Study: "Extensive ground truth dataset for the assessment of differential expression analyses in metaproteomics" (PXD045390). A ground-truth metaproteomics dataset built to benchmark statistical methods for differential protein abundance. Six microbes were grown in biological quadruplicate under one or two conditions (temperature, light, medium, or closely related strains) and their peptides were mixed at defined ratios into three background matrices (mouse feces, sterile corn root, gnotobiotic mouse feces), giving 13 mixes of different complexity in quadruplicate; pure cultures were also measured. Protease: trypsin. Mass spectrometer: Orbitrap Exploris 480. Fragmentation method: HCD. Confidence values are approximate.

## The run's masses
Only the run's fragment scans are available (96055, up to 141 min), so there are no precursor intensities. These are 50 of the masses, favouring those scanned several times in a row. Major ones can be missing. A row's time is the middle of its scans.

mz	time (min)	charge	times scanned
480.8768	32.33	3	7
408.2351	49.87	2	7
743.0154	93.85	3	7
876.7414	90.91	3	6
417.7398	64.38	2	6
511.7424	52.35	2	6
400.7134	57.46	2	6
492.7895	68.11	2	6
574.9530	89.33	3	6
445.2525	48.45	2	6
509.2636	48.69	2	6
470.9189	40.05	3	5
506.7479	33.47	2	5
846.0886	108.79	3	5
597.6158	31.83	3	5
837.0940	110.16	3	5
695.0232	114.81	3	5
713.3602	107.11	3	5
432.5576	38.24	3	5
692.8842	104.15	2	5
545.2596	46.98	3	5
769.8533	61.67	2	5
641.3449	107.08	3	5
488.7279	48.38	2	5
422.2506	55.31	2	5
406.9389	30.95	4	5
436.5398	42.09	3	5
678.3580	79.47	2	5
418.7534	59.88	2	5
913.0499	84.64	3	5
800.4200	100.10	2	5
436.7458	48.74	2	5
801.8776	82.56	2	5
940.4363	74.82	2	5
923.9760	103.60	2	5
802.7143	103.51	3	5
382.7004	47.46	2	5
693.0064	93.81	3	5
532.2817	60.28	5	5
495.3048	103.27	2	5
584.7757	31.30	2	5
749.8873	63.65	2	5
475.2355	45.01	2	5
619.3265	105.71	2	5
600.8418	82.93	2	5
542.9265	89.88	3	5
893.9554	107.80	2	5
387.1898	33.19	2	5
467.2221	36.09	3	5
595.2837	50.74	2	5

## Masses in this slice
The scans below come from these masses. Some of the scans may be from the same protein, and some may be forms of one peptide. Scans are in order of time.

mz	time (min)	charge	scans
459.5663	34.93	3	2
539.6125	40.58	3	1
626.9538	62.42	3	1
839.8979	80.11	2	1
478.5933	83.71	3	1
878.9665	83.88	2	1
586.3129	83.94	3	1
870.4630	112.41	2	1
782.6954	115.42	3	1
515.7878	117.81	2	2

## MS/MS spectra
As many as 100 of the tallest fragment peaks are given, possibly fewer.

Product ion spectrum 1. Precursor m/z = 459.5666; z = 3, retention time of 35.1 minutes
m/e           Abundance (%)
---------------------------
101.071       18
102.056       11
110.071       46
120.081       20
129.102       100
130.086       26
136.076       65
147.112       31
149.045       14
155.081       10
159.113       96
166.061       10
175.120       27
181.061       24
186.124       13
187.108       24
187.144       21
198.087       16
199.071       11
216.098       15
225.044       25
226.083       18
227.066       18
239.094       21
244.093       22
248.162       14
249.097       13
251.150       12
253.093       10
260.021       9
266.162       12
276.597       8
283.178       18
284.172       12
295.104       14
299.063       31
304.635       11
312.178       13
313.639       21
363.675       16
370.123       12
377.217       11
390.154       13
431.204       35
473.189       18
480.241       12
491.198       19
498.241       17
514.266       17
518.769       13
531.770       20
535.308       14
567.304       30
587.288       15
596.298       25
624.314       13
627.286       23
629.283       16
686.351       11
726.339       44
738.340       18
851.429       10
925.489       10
Explained peaks:
  147.112 y1 +K
  248.162 y2 +T
  624.314 y6
  738.340 y7 +N
  851.429 y8 +I
  518.769 y10^2+ +GK
  567.304 y11^2+ +P
  244.093 b2 +QD
  129.102 y1-H2O
  130.086 y1-NH3
  226.083 b2-H2O
  227.066 b2-NH3
  101.071 a1
  216.098 a2
Assignment: QDPGKINAM(ox)ASTK (prob. 95%)

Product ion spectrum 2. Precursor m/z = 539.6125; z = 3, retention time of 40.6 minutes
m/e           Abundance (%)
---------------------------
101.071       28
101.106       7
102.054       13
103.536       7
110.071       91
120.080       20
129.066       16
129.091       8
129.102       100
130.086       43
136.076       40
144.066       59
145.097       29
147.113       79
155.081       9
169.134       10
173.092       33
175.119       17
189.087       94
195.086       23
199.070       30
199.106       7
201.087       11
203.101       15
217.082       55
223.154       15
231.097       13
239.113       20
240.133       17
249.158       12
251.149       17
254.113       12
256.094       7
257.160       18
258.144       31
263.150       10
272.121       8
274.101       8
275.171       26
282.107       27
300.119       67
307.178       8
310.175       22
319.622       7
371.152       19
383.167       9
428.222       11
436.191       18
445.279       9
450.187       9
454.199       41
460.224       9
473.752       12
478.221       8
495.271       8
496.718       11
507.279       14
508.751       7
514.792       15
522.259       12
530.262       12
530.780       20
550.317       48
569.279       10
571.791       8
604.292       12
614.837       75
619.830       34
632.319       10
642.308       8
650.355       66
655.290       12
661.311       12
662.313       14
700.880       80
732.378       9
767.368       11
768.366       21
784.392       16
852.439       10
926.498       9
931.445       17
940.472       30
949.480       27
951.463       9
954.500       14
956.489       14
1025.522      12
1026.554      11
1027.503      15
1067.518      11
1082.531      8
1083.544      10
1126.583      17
Explained peaks:
  147.113 y1 +K
  275.171 y2 +Q
  445.279 y4 +AV
  514.792 y10^2+
  550.317 y11^2+ +A
  614.837 y12^2+ +E
  650.355 y13^2+ +A
  700.880 y14^2+ +T
  217.082 b2 +DT
  129.102 y1-H2O
  130.086 y1-NH3
  257.160 y2-H2O
  258.144 y2-NH3
  199.070 b2-H2O
  300.119 b3-H2O
  371.152 b4-H2O
  189.087 a2
  101.071 immonium Q
  101.106 immonium K
  102.054 immonium E
Assignment: DTTAEAARPSTAAVQK (prob. 99%)

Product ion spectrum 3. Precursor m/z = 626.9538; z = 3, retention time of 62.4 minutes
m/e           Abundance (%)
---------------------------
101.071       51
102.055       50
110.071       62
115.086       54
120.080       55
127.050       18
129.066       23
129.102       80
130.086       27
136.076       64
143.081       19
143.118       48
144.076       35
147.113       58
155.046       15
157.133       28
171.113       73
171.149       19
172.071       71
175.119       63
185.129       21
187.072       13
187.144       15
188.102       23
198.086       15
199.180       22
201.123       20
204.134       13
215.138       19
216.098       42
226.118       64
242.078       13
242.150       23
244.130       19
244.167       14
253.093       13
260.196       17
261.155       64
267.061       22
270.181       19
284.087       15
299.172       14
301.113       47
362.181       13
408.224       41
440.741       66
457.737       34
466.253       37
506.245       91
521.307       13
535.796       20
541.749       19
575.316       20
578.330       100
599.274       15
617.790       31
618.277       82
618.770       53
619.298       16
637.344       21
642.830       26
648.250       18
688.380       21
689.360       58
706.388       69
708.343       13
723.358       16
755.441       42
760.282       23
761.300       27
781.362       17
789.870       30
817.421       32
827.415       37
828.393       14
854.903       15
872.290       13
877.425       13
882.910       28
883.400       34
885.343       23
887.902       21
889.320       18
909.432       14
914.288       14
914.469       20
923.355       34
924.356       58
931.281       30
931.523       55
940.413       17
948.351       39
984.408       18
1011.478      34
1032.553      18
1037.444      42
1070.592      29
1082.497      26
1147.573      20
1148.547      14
Explained peaks:
  147.113 y1 +K
  261.155 y2 +N
  408.224 y3 +F
  521.307 y4 +L
  578.330 y5 +G
  706.388 y6 +Q
  466.253 y8^2+ +PQ
  1032.553 y9 +T
  1147.573 y10 +D
  708.343 y12^2+ +MH
  789.870 y13^2+ +Y
  882.910 y15^2+ +GE
  172.071 b2 +NG
  301.113 b3 +E
  948.351 b8
  129.102 y1-H2O
  130.086 y1-NH3
  244.130 y2-NH3
  689.360 y6-NH3
  817.421 y7-NH3
  914.469 y8-NH3
  457.737 y8-NH3^2+
  781.362 y13-NH3^2+
  155.046 b2-NH3
  284.087 b3-NH3
  144.076 a2
  299.172 QGL internal
  101.071 immonium Q
  102.055 immonium E
  110.071 immonium H
  120.080 immonium F
  136.076 immonium Y
Assignment: NGEYMHDTPQQGLFNK (prob. 99%)

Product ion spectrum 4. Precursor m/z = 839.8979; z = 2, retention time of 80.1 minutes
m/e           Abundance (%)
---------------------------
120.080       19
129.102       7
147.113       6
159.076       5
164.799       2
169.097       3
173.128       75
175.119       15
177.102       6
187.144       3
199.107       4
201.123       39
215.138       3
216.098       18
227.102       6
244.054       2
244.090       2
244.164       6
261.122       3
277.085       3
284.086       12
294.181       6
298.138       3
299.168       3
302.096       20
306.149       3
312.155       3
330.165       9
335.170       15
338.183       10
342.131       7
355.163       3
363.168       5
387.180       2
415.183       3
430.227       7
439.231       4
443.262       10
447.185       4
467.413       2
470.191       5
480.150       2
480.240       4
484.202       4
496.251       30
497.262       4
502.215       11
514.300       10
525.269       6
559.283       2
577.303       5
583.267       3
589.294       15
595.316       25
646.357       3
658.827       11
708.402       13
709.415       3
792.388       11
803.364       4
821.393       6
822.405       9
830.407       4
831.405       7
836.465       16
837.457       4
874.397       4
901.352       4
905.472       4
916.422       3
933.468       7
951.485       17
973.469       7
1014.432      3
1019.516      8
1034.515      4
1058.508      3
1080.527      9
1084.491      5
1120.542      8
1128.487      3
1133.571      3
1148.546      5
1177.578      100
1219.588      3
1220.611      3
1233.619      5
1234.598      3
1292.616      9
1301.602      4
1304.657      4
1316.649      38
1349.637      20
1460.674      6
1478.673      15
Explained peaks:
  175.119 y1 +R
  338.183 y2 +Y
  439.231 y3 +T
  496.251 y4 +G
  595.316 y5 +V
  708.402 y6 +I
  836.465 y7 +Q
  951.485 y8 +D
  1080.527 y9 +E
  1177.578 y10 +P
  589.294 y10^2+
  1292.616 y11 +D
  1349.637 y12 +G
  1478.673 y13 +E
  201.123 b2 +SI
  330.165 b3 +E
  502.215 b5 +GD
  1084.491 b10
  577.303 y5-H2O
  933.468 y8-H2O
  1460.674 y13-H2O
  312.155 b3-H2O
  484.202 b5-H2O
  173.128 a2
  199.107 PE-CO internal
  227.102 PE internal
  244.090 DQ internal
  284.086 EGD-H2O internal
  302.096 EGD internal
  342.131 DPE internal
  415.183 IEGD internal
  583.267 PEDQI internal
Assignment: SIEGDPEDQIVGTYR (prob. 99%)
Probably mixed in: SAGFPAENIYDAPQAK (2+), giving y1 147.113, b2 159.076, b3 216.098, b4 363.168, y4 443.262, y5 514.300, y7 792.388, y8 905.472, y9 1019.516, y11 1219.588, y12 1316.649

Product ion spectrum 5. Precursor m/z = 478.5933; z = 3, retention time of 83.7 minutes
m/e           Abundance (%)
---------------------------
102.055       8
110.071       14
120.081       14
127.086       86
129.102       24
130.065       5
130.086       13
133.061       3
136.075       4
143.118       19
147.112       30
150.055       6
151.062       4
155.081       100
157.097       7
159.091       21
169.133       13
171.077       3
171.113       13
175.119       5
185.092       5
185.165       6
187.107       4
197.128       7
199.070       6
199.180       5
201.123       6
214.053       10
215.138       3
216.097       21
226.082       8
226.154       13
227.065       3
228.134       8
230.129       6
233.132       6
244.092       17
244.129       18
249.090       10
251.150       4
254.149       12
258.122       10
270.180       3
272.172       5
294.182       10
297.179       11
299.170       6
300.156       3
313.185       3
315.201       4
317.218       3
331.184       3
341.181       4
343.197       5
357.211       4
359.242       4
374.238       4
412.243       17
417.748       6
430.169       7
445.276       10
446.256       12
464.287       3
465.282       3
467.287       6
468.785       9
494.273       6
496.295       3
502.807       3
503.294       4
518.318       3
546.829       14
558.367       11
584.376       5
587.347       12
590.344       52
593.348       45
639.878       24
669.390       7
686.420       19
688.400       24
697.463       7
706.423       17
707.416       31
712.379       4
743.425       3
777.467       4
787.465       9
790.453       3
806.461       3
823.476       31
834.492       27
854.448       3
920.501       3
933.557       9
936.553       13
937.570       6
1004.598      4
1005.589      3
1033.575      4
Explained peaks:
  175.119 y1 +R
  359.242 y3 +LA
  496.295 y4 +H
  593.348 y5 +P
  297.179 y5^2+
  706.423 y6 +L
  777.467 y7 +A
  834.492 y8 +G
  417.748 y8^2+
  933.557 y9 +V
  467.287 y9^2+
  1004.598 y10 +A
  502.807 y10^2+
  244.092 b2 +NE
  430.169 b3 +W
  226.082 b2-H2O
  227.065 b2-NH3
  216.097 a2
  228.134 AVG internal
  299.170 AVGA internal
  102.055 immonium E
  110.071 immonium H
  159.091 immonium W
Assignment: NEWAVGALPHLAR (prob. 99%)
Probably mixed in: GPVSGVIHQLAGGLK (3+), giving y1 147.112, b2 155.081, b3 254.149, y3 317.218, b4 341.181, y4 374.238, y5 445.276, y7 686.420, y8 823.476

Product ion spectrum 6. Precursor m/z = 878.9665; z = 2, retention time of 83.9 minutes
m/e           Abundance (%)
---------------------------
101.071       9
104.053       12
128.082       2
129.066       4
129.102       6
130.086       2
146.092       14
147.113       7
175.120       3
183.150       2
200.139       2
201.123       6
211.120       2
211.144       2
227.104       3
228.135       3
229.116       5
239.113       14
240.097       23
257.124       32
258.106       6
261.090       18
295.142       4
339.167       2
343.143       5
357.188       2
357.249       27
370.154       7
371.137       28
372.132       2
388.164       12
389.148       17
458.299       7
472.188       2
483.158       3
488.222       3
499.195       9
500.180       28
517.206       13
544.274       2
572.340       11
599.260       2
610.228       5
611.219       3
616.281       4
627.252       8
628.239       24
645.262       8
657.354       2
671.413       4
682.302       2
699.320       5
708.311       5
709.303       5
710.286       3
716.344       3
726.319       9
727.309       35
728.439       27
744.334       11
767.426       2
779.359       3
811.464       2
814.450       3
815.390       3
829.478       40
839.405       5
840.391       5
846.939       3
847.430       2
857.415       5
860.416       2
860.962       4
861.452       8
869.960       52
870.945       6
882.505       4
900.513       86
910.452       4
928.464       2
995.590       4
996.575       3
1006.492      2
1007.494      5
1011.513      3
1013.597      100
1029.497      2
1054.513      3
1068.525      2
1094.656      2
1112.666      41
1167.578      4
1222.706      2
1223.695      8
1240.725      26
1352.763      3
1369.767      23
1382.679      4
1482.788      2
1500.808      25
Explained peaks:
  147.113 y1 +K
  357.249 y3 +PI
  458.299 y4 +T
  572.340 y5 +N
  671.413 y6 +V
  829.478 y8 +TG
  900.513 y9 +A
  1013.597 y10 +I
  1112.666 y11 +V
  1240.725 y12 +Q
  1369.767 y13 +E
  1500.808 y14 +M
  257.124 b2 +QQ
  388.164 b3 +M
  517.206 b4 +E
  645.262 b5 +Q
  744.334 b6 +V
  857.415 b7 +I
  928.464 b8 +A
  1029.497 b9 +T
  129.102 y1-H2O
  130.086 y1-NH3
  811.464 y8-H2O
  882.505 y9-H2O
  995.590 y10-H2O
  996.575 y10-NH3
  1094.656 y11-H2O
  1222.706 y12-H2O
  1223.695 y12-NH3
  1482.788 y14-H2O
  239.113 b2-H2O
  240.097 b2-NH3
  370.154 b3-H2O
  371.137 b3-NH3
  499.195 b4-H2O
  500.180 b4-NH3
  627.252 b5-H2O
  628.239 b5-NH3
  726.319 b6-H2O
  727.309 b6-NH3
  839.405 b7-H2O
  840.391 b7-NH3
  910.452 b8-H2O
  1167.578 b11-H2O
  1382.679 b13-H2O
  101.071 a1
  716.344 a6
  869.960 precursor-H2O^2+
  183.150 PI-CO internal
  200.139 QV-CO internal
  211.144 PI internal
  228.135 QV internal
  258.106 EQ internal
  261.090 ME internal
  389.148 QME internal
  104.053 immonium M
Assignment: QQMEQVIATGVNTPIK (prob. 99%)

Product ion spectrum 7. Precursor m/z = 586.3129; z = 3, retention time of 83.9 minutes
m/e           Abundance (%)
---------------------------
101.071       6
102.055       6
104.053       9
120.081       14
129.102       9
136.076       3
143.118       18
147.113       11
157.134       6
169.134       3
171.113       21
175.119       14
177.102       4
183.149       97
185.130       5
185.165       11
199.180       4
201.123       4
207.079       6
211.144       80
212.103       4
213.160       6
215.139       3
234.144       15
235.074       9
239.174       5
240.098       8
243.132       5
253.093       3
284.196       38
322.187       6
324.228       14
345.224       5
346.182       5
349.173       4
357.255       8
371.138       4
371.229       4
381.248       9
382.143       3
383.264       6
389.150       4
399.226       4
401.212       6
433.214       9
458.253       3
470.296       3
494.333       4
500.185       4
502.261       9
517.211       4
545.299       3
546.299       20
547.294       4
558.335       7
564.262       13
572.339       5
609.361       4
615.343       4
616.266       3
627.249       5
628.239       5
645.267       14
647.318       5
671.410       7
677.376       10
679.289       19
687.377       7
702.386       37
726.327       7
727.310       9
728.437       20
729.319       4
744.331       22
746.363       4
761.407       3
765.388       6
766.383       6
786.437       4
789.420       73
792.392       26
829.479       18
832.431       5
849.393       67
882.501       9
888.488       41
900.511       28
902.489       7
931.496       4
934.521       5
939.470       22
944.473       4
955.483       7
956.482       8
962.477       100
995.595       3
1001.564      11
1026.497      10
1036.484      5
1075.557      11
Same neutral mass as scan 6, in a different charge state and at about the same time. Shared peaks include that scan's b5, b6, y1, y3, y5, y6, y8 and y9.
Explained peaks:
  147.113 y1 +K
  357.255 y3 +PI
  572.339 y5 +NT
  671.410 y6 +V
  728.437 y7 +G
  829.479 y8 +T
  900.511 y9 +A
  517.211 b4
  645.267 b5 +Q
  744.331 b6 +V
  129.102 y1-H2O
  882.501 y9-H2O
  995.595 y10-H2O
  240.098 b2-NH3
  371.138 b3-NH3
  500.185 b4-NH3
  627.249 b5-H2O
  628.239 b5-NH3
  726.327 b6-H2O
  727.310 b6-NH3
  101.071 a1
  102.055 immonium E
  104.053 immonium M
Assignment: QQMEQVIATGVNTPIK (prob. 99%)
Probably mixed in: GLIVSGVLSGNR (2+), giving b2 171.113, y1 175.119, b3 284.196, y3 346.182, b4 383.264, y4 433.214, b5 470.296, y5 546.299, y7 702.386, y8 789.420, y9 888.488

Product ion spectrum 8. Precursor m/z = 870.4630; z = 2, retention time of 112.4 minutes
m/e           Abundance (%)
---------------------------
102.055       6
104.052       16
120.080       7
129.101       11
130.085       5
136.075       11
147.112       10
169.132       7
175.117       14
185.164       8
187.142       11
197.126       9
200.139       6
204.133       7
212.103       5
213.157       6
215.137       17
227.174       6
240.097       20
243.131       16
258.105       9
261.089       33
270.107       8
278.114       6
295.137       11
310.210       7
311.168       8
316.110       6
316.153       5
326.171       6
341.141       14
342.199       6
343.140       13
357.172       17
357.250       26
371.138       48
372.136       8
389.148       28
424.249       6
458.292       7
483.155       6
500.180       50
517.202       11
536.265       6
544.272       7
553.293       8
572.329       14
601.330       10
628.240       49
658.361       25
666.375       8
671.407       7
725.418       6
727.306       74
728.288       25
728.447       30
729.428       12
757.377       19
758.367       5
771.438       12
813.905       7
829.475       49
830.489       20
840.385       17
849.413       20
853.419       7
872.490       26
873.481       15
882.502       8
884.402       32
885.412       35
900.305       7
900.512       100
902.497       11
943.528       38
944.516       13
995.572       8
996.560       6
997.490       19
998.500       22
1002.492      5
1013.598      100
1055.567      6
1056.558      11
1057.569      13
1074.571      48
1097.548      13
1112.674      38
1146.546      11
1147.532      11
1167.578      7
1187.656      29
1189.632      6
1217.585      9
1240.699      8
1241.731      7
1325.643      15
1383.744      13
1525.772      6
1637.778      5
Relative to scan 7, the neutral mass is about 17.01 Da lighter. The peaks in common include scan 7's y1, y3, y6, y8 and y9.
Explained peaks:
  147.112 y1 +K
  357.250 y3 +PI
  458.292 y4 +T
  671.407 y6 +VN
  829.475 y8 +TG
  900.512 y9 +A
  1013.598 y10 +I
  1112.674 y11 +V
  240.097 b2 +(pyro)-QQ
  371.138 b3 +M
  500.180 b4 +E
  628.240 b5 +Q
  727.306 b6 +V
  840.385 b7 +I
  129.101 y1-H2O
  130.085 y1-NH3
  882.502 y9-H2O
  996.560 y10-NH3
  483.155 b4-NH3
  212.103 a2
  343.140 a3
  185.164 VI-CO internal
  213.157 VI internal
  261.089 ME internal
  389.148 QME internal
  102.055 immonium E
  104.052 immonium M
Assignment: (pyro)-QQMEQVIATGVNTPIK (prob. 90%)
Probably mixed in: LENPVLMATIGGAQGLR (2+), giving y1 175.117, b2 243.131, b5 553.293, y7 658.361, y9 872.490, y10 943.528, y11 1074.571, y12 1187.656

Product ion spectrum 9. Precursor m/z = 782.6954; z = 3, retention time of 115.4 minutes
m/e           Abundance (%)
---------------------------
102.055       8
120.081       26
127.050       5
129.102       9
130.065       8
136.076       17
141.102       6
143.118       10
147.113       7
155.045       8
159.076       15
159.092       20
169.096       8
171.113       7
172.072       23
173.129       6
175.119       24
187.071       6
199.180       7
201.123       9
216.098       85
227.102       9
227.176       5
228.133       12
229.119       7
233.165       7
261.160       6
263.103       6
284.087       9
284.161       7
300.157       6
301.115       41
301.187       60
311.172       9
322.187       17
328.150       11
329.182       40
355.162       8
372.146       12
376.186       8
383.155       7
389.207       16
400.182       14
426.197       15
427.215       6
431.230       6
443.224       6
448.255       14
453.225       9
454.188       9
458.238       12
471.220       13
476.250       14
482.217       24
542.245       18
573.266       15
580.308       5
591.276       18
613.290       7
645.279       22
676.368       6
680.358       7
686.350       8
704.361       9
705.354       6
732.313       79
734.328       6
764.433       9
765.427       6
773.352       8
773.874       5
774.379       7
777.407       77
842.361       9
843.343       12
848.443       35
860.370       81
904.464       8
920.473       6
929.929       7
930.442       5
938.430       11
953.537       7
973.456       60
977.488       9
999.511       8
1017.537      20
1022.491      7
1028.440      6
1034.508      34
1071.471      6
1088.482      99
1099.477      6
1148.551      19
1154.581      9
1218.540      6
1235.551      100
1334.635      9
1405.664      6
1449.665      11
Explained peaks:
  175.119 y1 +R
  322.187 y2 +F
  453.225 y3 +M
  680.358 y5 +NL
  777.407 y6 +P
  389.207 y6^2+
  848.443 y7 +A
  977.488 y8 +E
  1034.508 y9 +G
  1148.551 y10 +N
  1334.635 y11 +W
  1449.665 y12 +D
  938.430 y16^2+
  172.072 b2 +GN
  301.115 b3 +E
  400.182 b4 +V
  471.220 b5 +A
  929.929 y16-NH3^2+
  155.045 b2-NH3
  284.087 b3-NH3
  383.155 b4-NH3
  443.224 a5
  300.157 EVA internal
  328.150 PET internal
  355.162 GEAP internal
  542.245 PETVD internal
  102.055 immonium E
  120.081 immonium F
  159.092 immonium W
Assignment: GNEVAPETVDWNGEAPNLMFR (prob. 99%)
Probably mixed in: TGGLFDLQSYC(cam)FR (2+), giving b2 159.076, b3 216.098, b4 329.182, b5 476.250, y3 482.217, b6 591.276, y4 645.279, b7 704.361, y5 732.313, y6 860.370, y7 973.456, y8 1088.482, y9 1235.551, y11 1405.664

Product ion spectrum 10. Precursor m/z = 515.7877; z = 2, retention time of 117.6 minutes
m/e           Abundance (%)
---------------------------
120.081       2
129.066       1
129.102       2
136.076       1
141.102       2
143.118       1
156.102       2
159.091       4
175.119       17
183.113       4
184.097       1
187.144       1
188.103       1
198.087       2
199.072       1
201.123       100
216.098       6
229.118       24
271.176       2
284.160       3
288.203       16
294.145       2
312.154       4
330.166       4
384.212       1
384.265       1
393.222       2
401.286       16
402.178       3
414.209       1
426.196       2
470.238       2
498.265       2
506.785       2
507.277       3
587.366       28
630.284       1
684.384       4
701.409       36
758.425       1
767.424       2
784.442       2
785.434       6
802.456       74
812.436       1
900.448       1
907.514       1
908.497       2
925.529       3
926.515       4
Explained peaks:
  175.119 y1 +R
  288.203 y2 +L
  401.286 y3 +L
  587.366 y4 +W
  701.409 y5 +N
  802.456 y6 +T
  229.118 b2 +DL
  330.166 b3 +T
  630.284 b5 +NW
  271.176 y2-NH3
  684.384 y5-NH3
  784.442 y6-H2O
  785.434 y6-NH3
  393.222 y6-NH3^2+
  312.154 b3-H2O
  426.196 b4-H2O
  201.123 a2
  506.785 precursor-H2O^2+
  507.277 precursor-NH3^2+
  188.103 TN-CO internal
  198.087 TN-H2O internal
  216.098 TN internal
  402.178 TNW internal
  159.091 immonium W
Assignment: DLTNWLLR (prob. 99%)

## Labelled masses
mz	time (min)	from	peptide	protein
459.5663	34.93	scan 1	QDPGKINAM(ox)ASTK	L,D-TPase catalytic domain-containing protein (Q1MIU6)
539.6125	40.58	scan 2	DTTAEAARPSTAAVQK	L-ornithine N(alpha)-acyltransferase (Q1MMA3)
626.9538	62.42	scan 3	NGEYMHDTPQQGLFNK	L,D-TPase catalytic domain-containing protein (Q1MIU6)
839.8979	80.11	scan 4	SIEGDPEDQIVGTYR	L-ornithine N(alpha)-acyltransferase (Q1MMA3)
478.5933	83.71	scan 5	NEWAVGALPHLAR	L-ornithine N(alpha)-acyltransferase (Q1MMA3)
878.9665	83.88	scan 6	QQMEQVIATGVNTPIK	L,D-TPase catalytic domain-containing protein (Q1MIU6)
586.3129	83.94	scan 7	QQMEQVIATGVNTPIK	L,D-TPase catalytic domain-containing protein (Q1MIU6)
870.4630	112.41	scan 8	(pyro)-QQMEQVIATGVNTPIK	L,D-TPase catalytic domain-containing protein (Q1MIU6)
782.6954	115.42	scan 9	GNEVAPETVDWNGEAPNLMFR	L,D-TPase catalytic domain-containing protein (Q1MIU6)
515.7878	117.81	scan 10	DLTNWLLR	L,D-TPase catalytic domain-containing protein (Q1MIU6)

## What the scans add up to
- Scans 1, 3, 6, 7, 8, 9 and 10: 5 peptides of L,D-TPase catalytic domain-containing protein (RL1618A, Q1MIU6, Rhizobium johnstonii). These scans cover residues 281-314, 321-336, 353-360 and 368-383 of its 433 residues.
- Scans 2, 4 and 5: 3 peptides of L-ornithine N(alpha)-acyltransferase (RL0408, Q1MMA3, Rhizobium johnstonii). These scans cover residues 10-25, 93-107 and 206-218 of its 292 residues.